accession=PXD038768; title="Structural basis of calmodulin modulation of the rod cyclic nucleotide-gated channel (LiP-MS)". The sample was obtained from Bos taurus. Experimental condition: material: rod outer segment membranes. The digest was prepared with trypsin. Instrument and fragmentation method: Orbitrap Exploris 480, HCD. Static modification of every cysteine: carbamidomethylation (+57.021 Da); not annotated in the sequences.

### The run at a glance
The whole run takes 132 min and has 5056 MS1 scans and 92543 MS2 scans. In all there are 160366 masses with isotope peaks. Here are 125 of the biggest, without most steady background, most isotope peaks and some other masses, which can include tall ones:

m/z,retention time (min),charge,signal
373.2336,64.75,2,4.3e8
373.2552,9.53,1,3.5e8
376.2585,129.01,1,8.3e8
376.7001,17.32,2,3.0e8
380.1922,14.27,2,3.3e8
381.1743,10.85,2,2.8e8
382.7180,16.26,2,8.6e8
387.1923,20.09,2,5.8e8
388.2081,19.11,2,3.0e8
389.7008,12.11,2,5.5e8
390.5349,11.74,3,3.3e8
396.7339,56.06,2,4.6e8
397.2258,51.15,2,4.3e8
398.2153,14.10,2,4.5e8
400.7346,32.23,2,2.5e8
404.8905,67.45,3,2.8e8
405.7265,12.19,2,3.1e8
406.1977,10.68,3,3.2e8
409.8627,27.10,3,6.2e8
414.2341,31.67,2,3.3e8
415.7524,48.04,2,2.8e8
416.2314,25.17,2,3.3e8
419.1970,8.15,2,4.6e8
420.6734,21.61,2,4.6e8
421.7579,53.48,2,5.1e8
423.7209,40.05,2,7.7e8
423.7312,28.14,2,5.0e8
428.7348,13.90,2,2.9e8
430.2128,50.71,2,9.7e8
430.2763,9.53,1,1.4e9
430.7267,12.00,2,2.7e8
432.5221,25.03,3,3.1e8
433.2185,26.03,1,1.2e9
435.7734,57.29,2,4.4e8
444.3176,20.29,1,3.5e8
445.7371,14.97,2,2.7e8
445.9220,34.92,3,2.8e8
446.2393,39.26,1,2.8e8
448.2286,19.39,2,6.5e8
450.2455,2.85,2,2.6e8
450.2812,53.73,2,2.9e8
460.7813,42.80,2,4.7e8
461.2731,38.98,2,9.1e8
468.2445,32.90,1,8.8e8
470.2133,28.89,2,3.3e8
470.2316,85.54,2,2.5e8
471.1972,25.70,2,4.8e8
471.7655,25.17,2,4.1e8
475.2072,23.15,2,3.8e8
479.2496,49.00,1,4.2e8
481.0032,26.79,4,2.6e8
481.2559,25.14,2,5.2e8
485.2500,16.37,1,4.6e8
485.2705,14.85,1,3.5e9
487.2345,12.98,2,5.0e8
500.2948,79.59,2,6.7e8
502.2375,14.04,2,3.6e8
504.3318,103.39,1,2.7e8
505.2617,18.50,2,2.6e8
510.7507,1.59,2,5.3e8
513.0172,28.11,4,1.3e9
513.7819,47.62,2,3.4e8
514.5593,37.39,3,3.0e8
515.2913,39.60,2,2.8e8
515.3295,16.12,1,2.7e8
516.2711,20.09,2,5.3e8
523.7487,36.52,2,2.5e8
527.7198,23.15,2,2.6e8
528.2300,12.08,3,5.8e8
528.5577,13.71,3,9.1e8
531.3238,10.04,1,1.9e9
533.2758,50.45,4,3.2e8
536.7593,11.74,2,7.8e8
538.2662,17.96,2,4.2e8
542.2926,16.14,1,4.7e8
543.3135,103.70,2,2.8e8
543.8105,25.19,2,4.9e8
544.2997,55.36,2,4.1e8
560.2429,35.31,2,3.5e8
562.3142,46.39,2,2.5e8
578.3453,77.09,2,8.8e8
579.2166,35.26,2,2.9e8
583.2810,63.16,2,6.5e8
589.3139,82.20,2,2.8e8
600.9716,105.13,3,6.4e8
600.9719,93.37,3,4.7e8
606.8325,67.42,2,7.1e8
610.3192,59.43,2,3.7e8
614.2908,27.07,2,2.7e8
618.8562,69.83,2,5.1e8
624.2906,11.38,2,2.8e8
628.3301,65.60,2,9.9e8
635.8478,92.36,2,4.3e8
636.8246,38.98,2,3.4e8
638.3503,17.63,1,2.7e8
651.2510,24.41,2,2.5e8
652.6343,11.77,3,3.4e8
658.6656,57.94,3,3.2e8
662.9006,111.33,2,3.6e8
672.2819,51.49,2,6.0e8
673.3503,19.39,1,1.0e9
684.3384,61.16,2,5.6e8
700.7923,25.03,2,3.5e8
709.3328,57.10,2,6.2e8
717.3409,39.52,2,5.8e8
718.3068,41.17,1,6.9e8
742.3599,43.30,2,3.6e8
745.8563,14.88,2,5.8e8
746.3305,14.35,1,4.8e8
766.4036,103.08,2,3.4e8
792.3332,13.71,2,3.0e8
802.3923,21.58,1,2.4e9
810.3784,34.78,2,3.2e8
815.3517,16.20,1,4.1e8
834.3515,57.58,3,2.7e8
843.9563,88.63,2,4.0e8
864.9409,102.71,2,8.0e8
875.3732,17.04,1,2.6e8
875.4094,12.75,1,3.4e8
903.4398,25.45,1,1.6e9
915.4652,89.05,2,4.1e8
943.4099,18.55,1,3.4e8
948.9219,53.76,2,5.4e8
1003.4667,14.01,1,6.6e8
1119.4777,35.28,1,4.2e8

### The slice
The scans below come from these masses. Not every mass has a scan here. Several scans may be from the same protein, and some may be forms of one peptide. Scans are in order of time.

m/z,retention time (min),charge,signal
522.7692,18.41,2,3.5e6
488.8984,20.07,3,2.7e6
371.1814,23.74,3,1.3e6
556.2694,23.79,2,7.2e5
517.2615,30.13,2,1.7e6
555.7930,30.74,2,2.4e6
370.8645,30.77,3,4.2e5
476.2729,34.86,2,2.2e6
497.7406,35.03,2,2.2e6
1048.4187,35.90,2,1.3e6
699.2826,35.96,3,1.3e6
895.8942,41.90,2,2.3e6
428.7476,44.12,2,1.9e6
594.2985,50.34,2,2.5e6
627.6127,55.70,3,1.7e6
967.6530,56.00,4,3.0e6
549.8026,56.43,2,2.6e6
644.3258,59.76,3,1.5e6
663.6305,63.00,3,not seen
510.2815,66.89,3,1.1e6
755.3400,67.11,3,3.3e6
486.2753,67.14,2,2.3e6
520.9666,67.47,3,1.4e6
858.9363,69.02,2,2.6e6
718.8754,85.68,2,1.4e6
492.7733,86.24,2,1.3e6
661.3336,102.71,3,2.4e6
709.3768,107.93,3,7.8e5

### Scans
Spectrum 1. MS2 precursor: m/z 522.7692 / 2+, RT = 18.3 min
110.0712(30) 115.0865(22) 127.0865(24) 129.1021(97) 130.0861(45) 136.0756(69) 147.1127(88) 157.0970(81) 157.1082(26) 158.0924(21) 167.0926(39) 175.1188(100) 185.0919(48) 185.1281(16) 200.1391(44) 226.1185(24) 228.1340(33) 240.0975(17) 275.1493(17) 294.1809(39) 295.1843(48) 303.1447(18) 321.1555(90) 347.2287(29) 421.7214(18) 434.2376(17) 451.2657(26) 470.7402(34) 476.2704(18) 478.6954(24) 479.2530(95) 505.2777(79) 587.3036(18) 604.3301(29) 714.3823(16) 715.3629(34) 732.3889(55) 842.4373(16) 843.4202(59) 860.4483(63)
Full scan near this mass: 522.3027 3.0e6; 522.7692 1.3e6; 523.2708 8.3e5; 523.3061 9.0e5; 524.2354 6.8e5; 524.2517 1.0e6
Possible identities:
#1 SPQQQESLK, probability 0.99
Matched peaks: 129.1021 is y1-H2O, 130.0861 is y1-NH3, 147.1127 is y1, 157.0970 is a2, 185.0919 is b2, 226.1185 is int(PQ), 347.2287 is y3, 421.7214 is y7-H2O^2, 470.7402 is y8-NH3^2, 476.2704 is y4, 479.2530 is y8^2, 587.3036 is y5-NH3, 604.3301 is y5, 714.3823 is y6-H2O, 715.3629 is y6-NH3, 732.3889 is y6, 842.4373 is y7-H2O, 843.4202 is y7-NH3, 860.4483 is y7

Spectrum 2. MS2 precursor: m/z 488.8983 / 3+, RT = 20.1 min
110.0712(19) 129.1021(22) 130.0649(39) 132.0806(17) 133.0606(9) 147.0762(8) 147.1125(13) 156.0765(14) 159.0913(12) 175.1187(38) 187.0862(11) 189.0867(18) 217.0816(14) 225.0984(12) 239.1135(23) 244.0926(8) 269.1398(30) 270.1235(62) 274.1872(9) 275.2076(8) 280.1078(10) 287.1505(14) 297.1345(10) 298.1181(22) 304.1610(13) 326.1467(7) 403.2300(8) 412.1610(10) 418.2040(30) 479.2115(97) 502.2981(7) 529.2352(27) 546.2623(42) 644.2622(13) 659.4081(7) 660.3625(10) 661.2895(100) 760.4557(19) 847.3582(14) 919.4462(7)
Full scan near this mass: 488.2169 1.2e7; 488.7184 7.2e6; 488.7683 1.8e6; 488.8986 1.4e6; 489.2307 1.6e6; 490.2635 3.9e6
Possible identities:
#1 HSHSPGSDGTVEVR, probability 0.90
Matched peaks: 110.0712 is H immonium, 175.1187 is y1, 225.0984 is b2, 274.1872 is y2, 403.2300 is y3, 502.2981 is y4, 660.3625 is y6, 919.4462 is y9

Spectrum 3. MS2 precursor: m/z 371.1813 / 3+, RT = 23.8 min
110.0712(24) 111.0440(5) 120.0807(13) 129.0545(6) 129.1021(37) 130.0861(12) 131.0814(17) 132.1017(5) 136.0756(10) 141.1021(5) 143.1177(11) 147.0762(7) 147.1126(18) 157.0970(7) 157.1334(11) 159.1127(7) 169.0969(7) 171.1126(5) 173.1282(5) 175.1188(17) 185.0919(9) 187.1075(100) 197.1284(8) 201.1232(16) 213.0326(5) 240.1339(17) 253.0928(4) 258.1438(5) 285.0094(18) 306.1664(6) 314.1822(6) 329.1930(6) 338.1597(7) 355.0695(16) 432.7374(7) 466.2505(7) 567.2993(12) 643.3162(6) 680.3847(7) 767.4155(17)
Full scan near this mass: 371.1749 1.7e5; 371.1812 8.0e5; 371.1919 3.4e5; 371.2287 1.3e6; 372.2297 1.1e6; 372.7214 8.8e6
Possible identities:
#1 SCPSITHGPR, probability 0.99
Matched peaks: 110.0712 is H immonium, 175.1188 is y1, 329.1930 is y3, 432.7374 is y8^2, 466.2505 is y4, 567.2993 is y5, 680.3847 is y6, 767.4155 is y7

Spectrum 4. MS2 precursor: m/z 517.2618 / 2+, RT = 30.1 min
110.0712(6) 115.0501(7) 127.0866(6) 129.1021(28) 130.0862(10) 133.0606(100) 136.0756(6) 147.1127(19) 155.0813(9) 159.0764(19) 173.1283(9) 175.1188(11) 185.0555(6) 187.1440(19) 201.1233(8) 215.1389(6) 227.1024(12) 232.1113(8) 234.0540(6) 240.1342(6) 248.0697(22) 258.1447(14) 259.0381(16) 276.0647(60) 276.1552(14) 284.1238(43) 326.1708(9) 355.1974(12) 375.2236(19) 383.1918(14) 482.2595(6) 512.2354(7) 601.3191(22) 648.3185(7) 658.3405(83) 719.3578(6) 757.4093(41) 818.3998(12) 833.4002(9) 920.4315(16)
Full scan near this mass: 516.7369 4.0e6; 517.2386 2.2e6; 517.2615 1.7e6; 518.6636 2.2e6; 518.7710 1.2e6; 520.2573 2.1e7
Possible identities:
#1 ISNASDALDK, probability 0.90
Matched peaks: 129.1021 is y1-H2O, 130.0862 is y1-NH3, 147.1127 is y1, 173.1283 is a2, 201.1233 is b2, 375.2236 is y3, 648.3185 is y6, 719.3578 is y7, 833.4002 is y8, 920.4315 is y9

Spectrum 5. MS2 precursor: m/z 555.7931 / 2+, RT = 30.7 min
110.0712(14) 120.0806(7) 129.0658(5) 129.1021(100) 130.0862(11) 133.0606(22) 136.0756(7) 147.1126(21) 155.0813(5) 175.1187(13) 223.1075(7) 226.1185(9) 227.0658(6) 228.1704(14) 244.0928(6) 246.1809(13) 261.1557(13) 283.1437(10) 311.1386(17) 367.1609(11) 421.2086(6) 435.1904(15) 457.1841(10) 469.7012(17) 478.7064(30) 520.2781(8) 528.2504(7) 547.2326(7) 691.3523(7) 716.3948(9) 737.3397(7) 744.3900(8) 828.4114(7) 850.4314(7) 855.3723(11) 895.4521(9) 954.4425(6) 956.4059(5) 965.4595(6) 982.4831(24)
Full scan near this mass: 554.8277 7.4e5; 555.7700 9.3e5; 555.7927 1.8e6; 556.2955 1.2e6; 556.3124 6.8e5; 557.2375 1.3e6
Possible identities:
#1 KSGTSEFLNK, probability 0.99
Matched peaks: 120.0806 is F immonium, 129.1021 is y1-H2O, 130.0862 is y1-NH3, 147.1126 is y1, 261.1557 is y2, 737.3397 is b7, 850.4314 is b8, 895.4521 is y8, 965.4595 is y9-NH3, 982.4831 is y9

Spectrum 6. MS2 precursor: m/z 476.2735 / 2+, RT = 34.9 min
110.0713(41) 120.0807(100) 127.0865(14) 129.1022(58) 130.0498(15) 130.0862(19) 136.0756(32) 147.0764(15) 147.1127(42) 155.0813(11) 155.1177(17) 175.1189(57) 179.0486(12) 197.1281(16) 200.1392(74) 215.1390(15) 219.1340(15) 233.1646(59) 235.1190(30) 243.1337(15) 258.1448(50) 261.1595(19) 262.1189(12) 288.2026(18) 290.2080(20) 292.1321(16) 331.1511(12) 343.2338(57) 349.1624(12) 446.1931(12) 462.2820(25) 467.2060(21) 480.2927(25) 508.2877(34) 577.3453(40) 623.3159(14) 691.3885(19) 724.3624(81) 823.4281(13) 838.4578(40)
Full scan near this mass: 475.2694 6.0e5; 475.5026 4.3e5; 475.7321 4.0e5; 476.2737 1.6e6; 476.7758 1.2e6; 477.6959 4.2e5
Possible identities:
#1 IFNPHPVK, probability 0.99
Matched peaks: 110.0713 is H immonium, 120.0807 is F immonium, 129.1022 is y1-H2O, 130.0862 is y1-NH3, 147.1127 is y1, 233.1646 is a2, 261.1595 is b2, 343.2338 is y3, 349.1624 is int(NPH), 462.2820 is y4-H2O, 480.2927 is y4, 577.3453 is y5, 691.3885 is y6, 838.4578 is y7

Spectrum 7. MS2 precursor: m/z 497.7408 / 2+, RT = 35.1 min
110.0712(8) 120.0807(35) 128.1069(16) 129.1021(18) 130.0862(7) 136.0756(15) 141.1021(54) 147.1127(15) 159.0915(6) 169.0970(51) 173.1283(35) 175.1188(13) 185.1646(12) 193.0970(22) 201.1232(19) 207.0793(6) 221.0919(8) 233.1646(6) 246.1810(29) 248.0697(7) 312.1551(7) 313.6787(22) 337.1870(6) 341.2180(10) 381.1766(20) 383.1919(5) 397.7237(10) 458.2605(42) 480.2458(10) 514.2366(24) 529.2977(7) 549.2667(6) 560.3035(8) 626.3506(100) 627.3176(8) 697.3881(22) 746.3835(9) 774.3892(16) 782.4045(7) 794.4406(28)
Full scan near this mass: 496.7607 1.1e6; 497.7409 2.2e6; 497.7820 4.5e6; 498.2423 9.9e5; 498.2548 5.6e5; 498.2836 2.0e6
Possible identities:
#1 GYFISHDR, probability 0.98
Matched peaks: 110.0712 is H immonium, 120.0807 is F immonium, 136.0756 is Y immonium, 175.1188 is y1, 193.0970 is a2, 221.0919 is b2, 514.2366 is y4, 627.3176 is y5, 774.3892 is y6

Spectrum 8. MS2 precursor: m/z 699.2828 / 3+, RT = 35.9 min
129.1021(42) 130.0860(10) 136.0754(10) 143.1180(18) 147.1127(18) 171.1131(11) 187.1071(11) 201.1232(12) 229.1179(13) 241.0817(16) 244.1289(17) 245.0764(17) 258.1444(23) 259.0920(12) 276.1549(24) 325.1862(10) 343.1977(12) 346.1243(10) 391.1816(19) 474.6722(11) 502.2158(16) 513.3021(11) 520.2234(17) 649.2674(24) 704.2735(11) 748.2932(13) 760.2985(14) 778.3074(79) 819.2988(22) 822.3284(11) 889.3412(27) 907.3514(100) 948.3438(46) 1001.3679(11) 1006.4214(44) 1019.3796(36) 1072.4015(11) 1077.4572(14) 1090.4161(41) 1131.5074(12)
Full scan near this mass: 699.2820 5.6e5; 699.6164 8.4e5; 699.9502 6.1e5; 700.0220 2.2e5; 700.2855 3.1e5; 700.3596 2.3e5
Possible identities:
#1 DKEESDDEAAVEEEEDEK, probability 0.99
Matched peaks: 129.1021 is y1-H2O, 130.0860 is y1-NH3, 143.1180 is int(AV-CO), 147.1127 is y1, 171.1131 is int(AV), 201.1232 is int(VE-CO), 229.1179 is int(VE), 241.0817 is int(EE-H2O), 244.1289 is b2, 245.0764 is int(DE), 258.1444 is y2-H2O, 259.0920 is int(EE), 276.1549 is y2, 346.1243 is int(EES), 391.1816 is y3, 474.6722 is b8^2, 502.2158 is b4, 520.2234 is y4, 649.2674 is y5, 704.2735 is b6, 760.2985 is y6-H2O, 778.3074 is y6, 819.2988 is b7, 889.3412 is y7-H2O, 907.3514 is y7, 948.3438 is b8, 1001.3679 is b9-H2O, 1006.4214 is y8, 1019.3796 is b9, 1072.4015 is b10-H2O, 1077.4572 is y9, 1090.4161 is b10

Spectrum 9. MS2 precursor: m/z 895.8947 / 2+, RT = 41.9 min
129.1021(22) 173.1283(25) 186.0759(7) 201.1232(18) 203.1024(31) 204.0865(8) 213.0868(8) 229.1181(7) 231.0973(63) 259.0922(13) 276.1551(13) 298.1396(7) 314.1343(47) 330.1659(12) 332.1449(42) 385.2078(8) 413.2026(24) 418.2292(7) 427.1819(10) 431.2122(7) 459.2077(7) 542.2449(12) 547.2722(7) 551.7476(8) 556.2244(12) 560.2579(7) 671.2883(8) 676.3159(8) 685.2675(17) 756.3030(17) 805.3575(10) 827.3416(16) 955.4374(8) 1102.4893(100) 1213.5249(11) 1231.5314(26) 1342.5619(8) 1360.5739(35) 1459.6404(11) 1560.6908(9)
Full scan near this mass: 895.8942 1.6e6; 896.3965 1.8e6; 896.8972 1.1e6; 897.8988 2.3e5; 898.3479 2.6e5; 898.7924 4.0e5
Possible identities:
#1 TETVEEPAEEEEAAKE, probability 0.99
Matched peaks: 173.1283 is int(TV-CO), 201.1232 is int(TV), 203.1024 is a2, 213.0868 is b2-H2O, 229.1181 is int(VE), 231.0973 is b2, 259.0922 is int(EE), 276.1551 is y2, 298.1396 is int(EPA), 314.1343 is b3-H2O, 330.1659 is y3-NH3, 332.1449 is b3, 413.2026 is b4-H2O, 418.2292 is y4, 427.1819 is int(EEPA), 431.2122 is b4, 459.2077 is int(ETVE), 542.2449 is b5-H2O, 547.2722 is y5, 551.7476 is y10^2, 556.2244 is int(PAEEE), 560.2579 is b5, 671.2883 is b6-H2O, 676.3159 is y6, 685.2675 is int(PAEEEE), 805.3575 is y7, 1102.4893 is y10, 1213.5249 is y11-H2O, 1231.5314 is y11, 1342.5619 is y12-H2O, 1360.5739 is y12, 1459.6404 is y13, 1560.6908 is y14

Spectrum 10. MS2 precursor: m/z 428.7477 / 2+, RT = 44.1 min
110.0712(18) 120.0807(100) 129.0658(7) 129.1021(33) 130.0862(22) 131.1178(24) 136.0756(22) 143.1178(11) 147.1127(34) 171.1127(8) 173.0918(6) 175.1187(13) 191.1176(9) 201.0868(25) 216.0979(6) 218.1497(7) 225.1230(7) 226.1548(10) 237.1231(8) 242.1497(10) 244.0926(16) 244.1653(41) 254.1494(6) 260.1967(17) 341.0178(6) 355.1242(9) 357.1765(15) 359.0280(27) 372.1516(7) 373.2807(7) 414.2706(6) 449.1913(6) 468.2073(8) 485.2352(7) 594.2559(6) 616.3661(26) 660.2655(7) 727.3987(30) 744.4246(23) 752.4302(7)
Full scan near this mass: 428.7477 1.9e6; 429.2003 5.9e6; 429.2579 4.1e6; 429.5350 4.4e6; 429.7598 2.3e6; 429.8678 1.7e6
Possible identities:
#1 NSQLGIPK, probability 0.75
Matched peaks: 129.1021 is y1-H2O, 130.0862 is y1-NH3, 147.1127 is y1, 226.1548 is y2-H2O, 244.1653 is y2, 414.2706 is y4

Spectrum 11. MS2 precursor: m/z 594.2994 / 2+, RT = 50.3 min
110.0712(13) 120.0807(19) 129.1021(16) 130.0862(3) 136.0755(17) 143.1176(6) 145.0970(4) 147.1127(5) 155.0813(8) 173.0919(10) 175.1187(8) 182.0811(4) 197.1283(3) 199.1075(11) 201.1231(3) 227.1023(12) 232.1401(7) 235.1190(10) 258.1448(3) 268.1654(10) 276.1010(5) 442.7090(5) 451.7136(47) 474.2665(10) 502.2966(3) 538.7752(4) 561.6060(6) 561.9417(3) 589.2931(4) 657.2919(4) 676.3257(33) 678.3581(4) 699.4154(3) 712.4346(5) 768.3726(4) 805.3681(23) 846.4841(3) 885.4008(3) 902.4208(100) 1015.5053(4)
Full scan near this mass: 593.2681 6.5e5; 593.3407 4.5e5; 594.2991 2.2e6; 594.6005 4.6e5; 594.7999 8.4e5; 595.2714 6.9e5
Possible identities:
#1 ATIPESDLEGR, probability 0.99
Matched peaks: 145.0970 is a2, 155.0813 is b2-H2O, 173.0919 is b2, 175.1187 is y1, 199.1075 is int(PE-CO), 227.1023 is int(PE), 232.1401 is y2, 268.1654 is b3-H2O, 442.7090 is y8-H2O^2, 451.7136 is y8^2, 474.2665 is y4, 589.2931 is y5, 676.3257 is y6, 805.3681 is y7, 885.4008 is y8-NH3, 902.4208 is y8, 1015.5053 is y9

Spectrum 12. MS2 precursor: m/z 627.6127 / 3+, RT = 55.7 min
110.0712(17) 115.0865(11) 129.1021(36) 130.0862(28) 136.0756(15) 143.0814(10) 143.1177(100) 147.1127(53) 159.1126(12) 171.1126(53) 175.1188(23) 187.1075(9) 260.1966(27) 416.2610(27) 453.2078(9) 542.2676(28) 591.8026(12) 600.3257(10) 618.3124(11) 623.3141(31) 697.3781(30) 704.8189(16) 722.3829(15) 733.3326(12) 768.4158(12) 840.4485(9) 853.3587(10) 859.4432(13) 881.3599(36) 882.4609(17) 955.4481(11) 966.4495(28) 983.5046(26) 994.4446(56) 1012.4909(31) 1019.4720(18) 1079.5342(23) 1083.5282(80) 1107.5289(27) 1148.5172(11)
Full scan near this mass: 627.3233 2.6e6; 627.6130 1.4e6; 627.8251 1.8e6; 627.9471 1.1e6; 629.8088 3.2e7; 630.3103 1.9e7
Possible identities:
#1 VSDNGPYECHVGIYDR, probability 0.99
Matched peaks: 110.0712 is H immonium, 136.0756 is Y immonium, 159.1126 is a2, 175.1188 is y1, 187.1075 is b2, 453.2078 is y3, 623.3141 is y5, 704.8189 is y11^2, 722.3829 is y6, 733.3326 is y12^2, 859.4432 is y7, 1019.4720 is y8, 1148.5172 is y9

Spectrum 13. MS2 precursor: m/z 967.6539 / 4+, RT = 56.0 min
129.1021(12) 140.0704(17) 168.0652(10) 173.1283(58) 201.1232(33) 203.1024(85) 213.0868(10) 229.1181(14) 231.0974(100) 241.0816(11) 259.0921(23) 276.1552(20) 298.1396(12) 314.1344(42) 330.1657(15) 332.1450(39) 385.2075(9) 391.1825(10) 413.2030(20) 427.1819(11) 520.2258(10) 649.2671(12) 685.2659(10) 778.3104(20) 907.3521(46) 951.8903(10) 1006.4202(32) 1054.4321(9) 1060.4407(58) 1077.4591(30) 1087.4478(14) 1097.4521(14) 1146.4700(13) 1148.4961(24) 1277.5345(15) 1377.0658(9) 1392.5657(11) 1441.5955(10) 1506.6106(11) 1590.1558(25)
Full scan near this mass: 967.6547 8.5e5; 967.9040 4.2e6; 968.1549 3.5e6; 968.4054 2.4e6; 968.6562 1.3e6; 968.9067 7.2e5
Relative to scan 8, the neutral mass is about 1771.76 Da heavier. The peaks in common include that scan's y2, y3, y4, y5, y6, y7, y8 and y9.
Possible identities:
#1 TETVEEPAEEEEAAKEDKEESDDEAAVEEEEDEK, probability 0.99
Matched peaks: 129.1021 is y1-H2O, 173.1283 is int(TV-CO), 201.1232 is int(TV), 203.1024 is a2, 213.0868 is b2-H2O, 229.1181 is int(VE), 231.0974 is b2, 241.0816 is int(EE-H2O), 259.0921 is int(EE), 276.1552 is y2, 298.1396 is int(EPA), 314.1344 is b3-H2O, 330.1657 is int(ETV), 332.1450 is b3, 391.1825 is y3, 413.2030 is b4-H2O, 427.1819 is int(EEPA), 520.2258 is y4, 649.2671 is y5, 685.2659 is int(PAEEEE), 778.3104 is y6, 907.3521 is y7, 1006.4202 is y8, 1060.4407 is y28^3, 1077.4591 is y9, 1146.4700 is y30^3, 1148.4961 is y10, 1277.5345 is y11, 1377.0658 is y24^2, 1392.5657 is y12, 1441.5955 is y25^2, 1590.1558 is y28^2

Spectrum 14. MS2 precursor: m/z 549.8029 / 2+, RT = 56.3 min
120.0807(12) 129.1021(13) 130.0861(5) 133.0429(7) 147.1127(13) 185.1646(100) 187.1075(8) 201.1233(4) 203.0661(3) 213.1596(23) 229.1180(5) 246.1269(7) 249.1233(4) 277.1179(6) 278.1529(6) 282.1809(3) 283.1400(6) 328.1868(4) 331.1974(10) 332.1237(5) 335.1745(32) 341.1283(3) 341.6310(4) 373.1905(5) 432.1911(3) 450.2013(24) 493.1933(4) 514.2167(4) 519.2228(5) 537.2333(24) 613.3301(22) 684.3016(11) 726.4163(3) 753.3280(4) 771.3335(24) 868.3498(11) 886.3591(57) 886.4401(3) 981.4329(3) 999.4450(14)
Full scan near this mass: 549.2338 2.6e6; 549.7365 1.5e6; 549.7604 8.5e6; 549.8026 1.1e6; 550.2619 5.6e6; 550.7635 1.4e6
Possible identities:
#1 LVCLPGQPSK, probability 0.99
Matched peaks: 129.1021 is y1-H2O, 130.0861 is y1-NH3, 133.0429 is C(cam) immonium, 147.1127 is y1, 185.1646 is a2, 213.1596 is b2, 283.1400 is int(PGQ), 331.1974 is y3, 373.1905 is b3, 613.3301 is y6, 726.4163 is y7, 886.4401 is y8

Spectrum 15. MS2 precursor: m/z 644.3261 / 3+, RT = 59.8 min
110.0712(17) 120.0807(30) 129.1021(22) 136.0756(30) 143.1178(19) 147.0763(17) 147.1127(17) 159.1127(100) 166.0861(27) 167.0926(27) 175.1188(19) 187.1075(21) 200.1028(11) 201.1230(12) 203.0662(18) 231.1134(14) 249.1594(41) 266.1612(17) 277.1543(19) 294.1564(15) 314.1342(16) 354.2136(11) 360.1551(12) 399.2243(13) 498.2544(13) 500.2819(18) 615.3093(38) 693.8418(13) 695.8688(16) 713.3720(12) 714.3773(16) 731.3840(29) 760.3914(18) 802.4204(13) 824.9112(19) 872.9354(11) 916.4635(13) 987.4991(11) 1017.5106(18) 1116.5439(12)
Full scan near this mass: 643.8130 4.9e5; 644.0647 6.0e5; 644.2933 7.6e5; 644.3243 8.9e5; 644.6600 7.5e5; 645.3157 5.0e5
Possible identities:
#1 SVSGTLGNVEHGNQYQIK, probability 0.90
Matched peaks: 110.0712 is H immonium, 129.1021 is y1-H2O, 136.0756 is Y immonium, 147.1127 is y1, 159.1127 is a2, 187.1075 is b2, 693.8418 is y12^2, 872.9354 is y16^2, 987.4991 is y8, 1116.5439 is y9

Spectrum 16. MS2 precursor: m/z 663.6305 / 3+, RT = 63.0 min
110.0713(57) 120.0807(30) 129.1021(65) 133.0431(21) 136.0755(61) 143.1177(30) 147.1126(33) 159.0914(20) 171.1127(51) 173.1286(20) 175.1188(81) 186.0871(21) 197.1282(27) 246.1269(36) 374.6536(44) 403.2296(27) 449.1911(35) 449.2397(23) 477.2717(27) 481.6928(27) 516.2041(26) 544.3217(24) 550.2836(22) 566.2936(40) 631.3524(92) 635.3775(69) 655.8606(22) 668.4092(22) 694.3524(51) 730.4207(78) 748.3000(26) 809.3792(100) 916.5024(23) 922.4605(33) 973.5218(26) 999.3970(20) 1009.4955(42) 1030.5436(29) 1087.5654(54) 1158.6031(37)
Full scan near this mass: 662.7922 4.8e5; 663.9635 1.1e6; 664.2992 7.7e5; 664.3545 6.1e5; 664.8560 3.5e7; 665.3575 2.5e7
Possible identities:
#1 SSHHPSDMTSLDQYVER, probability 0.99
Matched peaks: 110.0713 is H immonium, 136.0755 is Y immonium, 175.1188 is y1, 374.6536 is b7^2, 403.2296 is y3, 449.1911 is b4, 481.6928 is b9-H2O^2, 566.2936 is y4, 694.3524 is y5, 748.3000 is b7, 809.3792 is y6, 922.4605 is y7, 1009.4955 is y8

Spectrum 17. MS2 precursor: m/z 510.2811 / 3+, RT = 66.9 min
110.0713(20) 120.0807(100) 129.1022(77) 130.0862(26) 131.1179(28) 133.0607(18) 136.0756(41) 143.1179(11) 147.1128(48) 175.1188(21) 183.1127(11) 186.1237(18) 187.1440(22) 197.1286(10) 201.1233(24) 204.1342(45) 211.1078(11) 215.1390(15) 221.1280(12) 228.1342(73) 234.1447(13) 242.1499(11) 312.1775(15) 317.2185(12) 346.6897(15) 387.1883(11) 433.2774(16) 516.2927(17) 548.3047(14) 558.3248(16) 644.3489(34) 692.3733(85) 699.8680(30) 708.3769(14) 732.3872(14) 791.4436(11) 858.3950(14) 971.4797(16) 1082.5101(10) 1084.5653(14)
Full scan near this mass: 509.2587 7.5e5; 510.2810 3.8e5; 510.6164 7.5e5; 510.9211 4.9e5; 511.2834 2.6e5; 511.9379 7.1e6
Possible identities:
#1 IQGDLTDRAELLGK, probability 0.90
Matched peaks: 129.1022 is y1-H2O, 130.0862 is y1-NH3, 147.1128 is y1, 186.1237 is y2-H2O, 204.1342 is y2, 242.1499 is b2, 317.2185 is y3, 387.1883 is int(GDLT), 558.3248 is y10^2, 644.3489 is y12^2, 699.8680 is y13-NH3^2, 708.3769 is y13^2, 1082.5101 is b10-NH3

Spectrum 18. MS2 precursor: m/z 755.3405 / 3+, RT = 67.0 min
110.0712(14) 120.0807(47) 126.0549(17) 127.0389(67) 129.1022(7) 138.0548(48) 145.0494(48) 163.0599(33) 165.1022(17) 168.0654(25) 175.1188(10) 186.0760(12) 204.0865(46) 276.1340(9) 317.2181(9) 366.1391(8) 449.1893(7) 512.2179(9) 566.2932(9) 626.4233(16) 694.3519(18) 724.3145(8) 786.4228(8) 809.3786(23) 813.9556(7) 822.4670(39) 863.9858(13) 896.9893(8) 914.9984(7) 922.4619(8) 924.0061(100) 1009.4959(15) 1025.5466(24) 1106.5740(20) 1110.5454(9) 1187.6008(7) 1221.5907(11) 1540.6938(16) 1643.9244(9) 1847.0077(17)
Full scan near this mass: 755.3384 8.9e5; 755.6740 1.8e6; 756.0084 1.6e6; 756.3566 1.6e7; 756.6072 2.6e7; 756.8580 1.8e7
Relative to scan 16, this peptide measures about 275.13 Da heavier. The peaks in common include scan 16's y1, y4, y5, y6, y7 and y8. Moved by the same mass, divided by the ion's charge: scan 16's b4 to 724.3145 (b6 here), b7^2 to 512.2179 (b9^2 here).
Possible identities:
#1 FQSSHHPSDMTSLDQYVER, probability 0.99
Matched peaks: 110.0712 is H immonium, 120.0807 is F immonium, 175.1188 is y1, 276.1340 is b2, 449.1893 is int(SSHH), 512.2179 is b9^2, 566.2932 is y4, 694.3519 is y5, 724.3145 is b6, 809.3786 is y6, 922.4619 is y7, 1009.4959 is y8, 1110.5454 is y9, 1540.6938 is y13

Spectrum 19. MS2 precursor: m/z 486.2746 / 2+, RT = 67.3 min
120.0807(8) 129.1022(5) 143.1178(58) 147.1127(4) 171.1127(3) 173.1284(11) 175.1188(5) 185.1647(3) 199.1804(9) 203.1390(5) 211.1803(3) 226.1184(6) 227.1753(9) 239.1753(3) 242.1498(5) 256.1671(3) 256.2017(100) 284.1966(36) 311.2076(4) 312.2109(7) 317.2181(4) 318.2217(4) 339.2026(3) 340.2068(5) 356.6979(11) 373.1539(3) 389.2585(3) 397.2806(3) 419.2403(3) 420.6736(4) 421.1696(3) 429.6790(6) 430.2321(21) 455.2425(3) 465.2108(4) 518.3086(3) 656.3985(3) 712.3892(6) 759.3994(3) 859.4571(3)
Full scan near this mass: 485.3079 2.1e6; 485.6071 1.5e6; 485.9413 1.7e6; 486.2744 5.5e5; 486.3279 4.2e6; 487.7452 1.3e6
Possible identities:
#1 SIDPELLGK, probability 0.30
Matched peaks: 129.1022 is y1-H2O, 147.1127 is y1, 173.1284 is a2, 317.2181 is y3, 656.3985 is y6

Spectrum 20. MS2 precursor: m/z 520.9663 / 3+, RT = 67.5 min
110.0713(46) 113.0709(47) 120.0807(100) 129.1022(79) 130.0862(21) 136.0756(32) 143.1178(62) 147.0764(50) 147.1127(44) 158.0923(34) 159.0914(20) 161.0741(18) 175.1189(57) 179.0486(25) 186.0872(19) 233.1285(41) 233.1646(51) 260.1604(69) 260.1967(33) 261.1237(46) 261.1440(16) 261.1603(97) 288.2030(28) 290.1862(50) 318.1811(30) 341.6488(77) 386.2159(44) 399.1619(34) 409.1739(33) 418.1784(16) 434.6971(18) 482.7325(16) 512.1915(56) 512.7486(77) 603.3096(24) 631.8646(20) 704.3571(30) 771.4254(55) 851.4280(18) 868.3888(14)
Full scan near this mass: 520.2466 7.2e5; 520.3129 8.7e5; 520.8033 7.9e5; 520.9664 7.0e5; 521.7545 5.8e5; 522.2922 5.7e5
Possible identities:
#1 NALGAIHHTISVTVK, probability 0.60
Matched peaks: 110.0713 is H immonium, 129.1022 is y1-H2O, 130.0862 is y1-NH3, 147.1127 is y1, 158.0923 is a2, 186.0872 is b2, 631.8646 is y12^2

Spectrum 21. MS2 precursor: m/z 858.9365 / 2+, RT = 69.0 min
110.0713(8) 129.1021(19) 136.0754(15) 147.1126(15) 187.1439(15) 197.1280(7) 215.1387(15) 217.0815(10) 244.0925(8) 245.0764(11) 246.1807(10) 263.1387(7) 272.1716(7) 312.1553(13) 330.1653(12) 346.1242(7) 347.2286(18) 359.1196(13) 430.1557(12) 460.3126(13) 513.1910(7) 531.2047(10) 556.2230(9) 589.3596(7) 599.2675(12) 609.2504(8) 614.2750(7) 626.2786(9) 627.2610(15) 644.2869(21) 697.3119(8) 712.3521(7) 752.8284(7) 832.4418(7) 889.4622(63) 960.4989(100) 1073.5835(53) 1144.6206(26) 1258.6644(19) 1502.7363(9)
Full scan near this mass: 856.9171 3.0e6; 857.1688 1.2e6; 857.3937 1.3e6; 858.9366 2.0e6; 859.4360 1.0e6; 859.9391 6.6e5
Possible identities:
#1 LTDENALAGNEELTVK, probability 0.99
Matched peaks: 129.1021 is y1-H2O, 147.1126 is y1, 187.1439 is a2, 197.1280 is b2-H2O, 215.1387 is b2, 217.0815 is int(TD), 244.0925 is int(EN), 245.0764 is int(DE), 246.1807 is y2, 312.1553 is b3-H2O, 330.1653 is b3, 346.1242 is int(TDE), 347.2286 is y3, 359.1196 is int(DEN), 430.1557 is int(DENA), 460.3126 is y4, 556.2230 is b5-NH3, 589.3596 is y5, 626.2786 is b6-H2O, 627.2610 is b6-NH3, 644.2869 is b6, 832.4418 is y7, 889.4622 is y8, 960.4989 is y9, 1073.5835 is y10, 1144.6206 is y11, 1258.6644 is y12, 1502.7363 is y14

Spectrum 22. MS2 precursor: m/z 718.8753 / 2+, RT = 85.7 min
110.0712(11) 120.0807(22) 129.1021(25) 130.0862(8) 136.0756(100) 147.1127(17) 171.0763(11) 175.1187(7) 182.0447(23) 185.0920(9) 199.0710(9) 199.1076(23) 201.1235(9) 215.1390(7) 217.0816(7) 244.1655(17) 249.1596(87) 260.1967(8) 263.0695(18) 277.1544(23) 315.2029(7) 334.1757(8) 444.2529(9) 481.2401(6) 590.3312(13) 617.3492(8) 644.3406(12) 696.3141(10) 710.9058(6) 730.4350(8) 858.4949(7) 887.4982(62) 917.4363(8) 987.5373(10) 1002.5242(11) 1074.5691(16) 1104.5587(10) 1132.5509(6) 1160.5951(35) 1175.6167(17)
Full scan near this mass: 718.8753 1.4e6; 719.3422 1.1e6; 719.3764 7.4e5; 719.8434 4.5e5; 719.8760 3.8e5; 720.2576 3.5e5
Possible identities:
#1 YLGTDPSLFQAPK, probability 0.99
Matched peaks: 120.0807 is F immonium, 129.1021 is y1-H2O, 130.0862 is y1-NH3, 136.0756 is Y immonium, 147.1127 is y1, 185.0920 is int(PS), 199.0710 is int(TD-H2O), 201.1235 is int(SL), 217.0816 is int(TD), 244.1655 is y2, 249.1596 is a2, 277.1544 is b2, 315.2029 is y3, 334.1757 is b3, 444.2529 is y8^2, 590.3312 is y5, 644.3406 is int(PSLFQA), 887.4982 is y8, 1002.5242 is y9, 1160.5951 is y11

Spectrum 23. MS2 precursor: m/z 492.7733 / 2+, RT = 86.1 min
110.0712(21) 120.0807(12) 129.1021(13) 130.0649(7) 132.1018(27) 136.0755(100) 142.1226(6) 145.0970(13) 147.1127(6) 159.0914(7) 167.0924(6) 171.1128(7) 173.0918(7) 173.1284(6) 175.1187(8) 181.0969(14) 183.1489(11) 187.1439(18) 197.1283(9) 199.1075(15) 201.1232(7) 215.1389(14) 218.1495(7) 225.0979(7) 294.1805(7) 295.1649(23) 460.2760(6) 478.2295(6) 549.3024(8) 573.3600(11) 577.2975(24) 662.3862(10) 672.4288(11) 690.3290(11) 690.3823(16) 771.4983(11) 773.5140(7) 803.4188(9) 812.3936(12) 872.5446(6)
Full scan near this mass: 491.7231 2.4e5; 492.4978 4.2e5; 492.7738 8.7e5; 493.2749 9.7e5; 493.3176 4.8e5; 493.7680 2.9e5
Possible identities:
#1 KGYEVIYL, probability 0.98
Matched peaks: 132.1018 is y1, 136.0755 is Y immonium, 295.1649 is y2, 478.2295 is b4, 549.3024 is a5, 577.2975 is b5, 662.3862 is a6, 690.3823 is b6

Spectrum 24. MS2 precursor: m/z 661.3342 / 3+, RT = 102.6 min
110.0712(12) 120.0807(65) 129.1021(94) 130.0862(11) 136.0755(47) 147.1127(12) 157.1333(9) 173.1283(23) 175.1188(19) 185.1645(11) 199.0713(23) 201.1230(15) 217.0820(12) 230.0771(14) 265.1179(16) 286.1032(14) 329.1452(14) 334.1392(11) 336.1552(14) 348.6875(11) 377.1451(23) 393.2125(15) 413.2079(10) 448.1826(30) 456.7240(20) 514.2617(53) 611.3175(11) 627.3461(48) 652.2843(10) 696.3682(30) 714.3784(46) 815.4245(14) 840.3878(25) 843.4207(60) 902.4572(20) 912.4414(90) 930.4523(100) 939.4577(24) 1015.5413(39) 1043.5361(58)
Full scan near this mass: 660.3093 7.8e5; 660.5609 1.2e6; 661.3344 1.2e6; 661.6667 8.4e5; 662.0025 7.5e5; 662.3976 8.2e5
Possible identities:
#1 RLEDLSESIVNDVAYMK, probability 0.75
Matched peaks: 129.1021 is y1-H2O, 130.0862 is y1-NH3, 136.0755 is Y immonium, 147.1127 is y1, 173.1283 is int(LS-CO), 199.0713 is int(SE-H2O), 201.1230 is int(LS), 217.0820 is int(SE), 230.0771 is int(ND), 329.1452 is int(VND), 348.6875 is b6-H2O^2, 413.2079 is b7-H2O^2, 456.7240 is b8-H2O^2, 514.2617 is b4, 611.3175 is y5, 627.3461 is b5, 696.3682 is b6-H2O, 714.3784 is b6, 815.4245 is a7, 840.3878 is y7, 843.4207 is b7, 902.4572 is a8, 912.4414 is b8-H2O, 930.4523 is b8, 939.4577 is y8, 1015.5413 is a9, 1043.5361 is b9

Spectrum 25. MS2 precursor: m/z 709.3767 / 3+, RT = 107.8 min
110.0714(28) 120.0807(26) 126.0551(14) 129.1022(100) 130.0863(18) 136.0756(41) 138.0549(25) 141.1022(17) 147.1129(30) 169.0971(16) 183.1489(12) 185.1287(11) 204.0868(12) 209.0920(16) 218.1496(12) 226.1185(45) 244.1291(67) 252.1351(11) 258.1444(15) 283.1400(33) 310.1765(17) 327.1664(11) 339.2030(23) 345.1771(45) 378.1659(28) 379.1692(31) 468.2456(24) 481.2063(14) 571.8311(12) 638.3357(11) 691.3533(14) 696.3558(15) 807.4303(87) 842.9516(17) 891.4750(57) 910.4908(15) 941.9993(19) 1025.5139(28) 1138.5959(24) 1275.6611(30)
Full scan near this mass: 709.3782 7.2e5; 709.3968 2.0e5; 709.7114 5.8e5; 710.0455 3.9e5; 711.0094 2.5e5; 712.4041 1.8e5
Possible identities:
#1 DKTPAPLQHLDTLLDGTYK, probability 0.99
Matched peaks: 110.0714 is H immonium, 129.1022 is y1-H2O, 130.0863 is y1-NH3, 136.0756 is Y immonium, 141.1022 is int(PA-CO), 147.1129 is y1, 169.0971 is int(PA), 226.1185 is b2-H2O, 244.1291 is b2, 310.1765 is y2, 327.1664 is b3-H2O, 339.2030 is int(PLQ), 345.1771 is b3, 468.2456 is y4, 638.3357 is y11^2, 696.3558 is y6, 807.4303 is y14^2, 842.9516 is y15^2, 891.4750 is y16^2, 910.4908 is y8, 941.9993 is y17^2, 1025.5139 is y9, 1138.5959 is y10, 1275.6611 is y11

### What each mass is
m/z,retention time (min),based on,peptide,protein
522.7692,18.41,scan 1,SPQQQESLK,BAG2
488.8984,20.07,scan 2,HSHSPGSDGTVEVR,IGSF21
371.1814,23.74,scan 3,SCPSITHGPR,FRMD5
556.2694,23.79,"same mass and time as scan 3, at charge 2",SCPSITHGPR,FRMD5
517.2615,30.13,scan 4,ISNASDALDK,HSP90B1 (or a close relative)
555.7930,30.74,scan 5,KSGTSEFLNK,HSP90B1
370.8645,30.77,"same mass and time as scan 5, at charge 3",KSGTSEFLNK,HSP90B1
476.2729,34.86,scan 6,IFNPHPVK,BBS9
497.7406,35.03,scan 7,GYFISHDR,JAM3
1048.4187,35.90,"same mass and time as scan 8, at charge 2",DKEESDDEAAVEEEEDEK,HSP90B1
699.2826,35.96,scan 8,DKEESDDEAAVEEEEDEK,HSP90B1
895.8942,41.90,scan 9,TETVEEPAEEEEAAKE,HSP90B1
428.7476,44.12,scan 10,NSQLGIPK (uncertain),"BBS9, if the peptide is right"
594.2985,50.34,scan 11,ATIPESDLEGR,BBS9
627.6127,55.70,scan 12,VSDNGPYECHVGIYDR,IGSF21
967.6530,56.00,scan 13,TETVEEPAEEEEAAKEDKEESDDEAAVEEEEDEK,HSP90B1
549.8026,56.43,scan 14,LVCLPGQPSK,BBS9
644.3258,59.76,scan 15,SVSGTLGNVEHGNQYQIK,BBS9
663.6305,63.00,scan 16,SSHHPSDMTSLDQYVER,HSP90B1
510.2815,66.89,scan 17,IQGDLTDRAELLGK,JAM3
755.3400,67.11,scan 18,FQSSHHPSDMTSLDQYVER,HSP90B1
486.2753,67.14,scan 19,SIDPELLGK (only a guess),"GNS, if the peptide is right"
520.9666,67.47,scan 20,NALGAIHHTISVTVK (uncertain),"NRCAM, if the peptide is right"
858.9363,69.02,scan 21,LTDENALAGNEELTVK,HSP90B1
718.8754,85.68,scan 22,YLGTDPSLFQAPK,BBS9
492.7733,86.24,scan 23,KGYEVIYL,HSP90B1
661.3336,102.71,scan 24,RLEDLSESIVNDVAYMK (uncertain),-
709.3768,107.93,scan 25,DKTPAPLQHLDTLLDGTYK,BBS9

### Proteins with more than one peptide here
- Scans 2 and 12: 2 peptides of Immunoglobulin superfamily member 21 (IGSF21, F1MIH0). These scans cover residues 108-123 and 289-302 of its 468 residues.
- Scans 4, 5, 8, 9, 13, 16, 18, 21 and 23: 9 peptides of Endoplasmin (HSP90B1, Q95M18). These scans cover residues 105-114, 120-135, 168-177, 286-319, 512-530 and 561-568 of its 804 residues. 1 of the peptides could also come from a close relative.
- Scans 6, 11, 14, 15, 22 and 25: 6 peptides of Bardet-Biedl syndrome 9 (BBS9, A0AAA9S9K9). These scans cover residues 51-58, 107-124, 358-370, 533-542, 686-704 and 844-854 of its 885 residues. Scan 10 may belong here too.
- Scans 7 and 17: 2 peptides of Junctional adhesion molecule C (JAM3, A7YW22). These scans cover residues 76-89 and 262-269 of its 302 residues.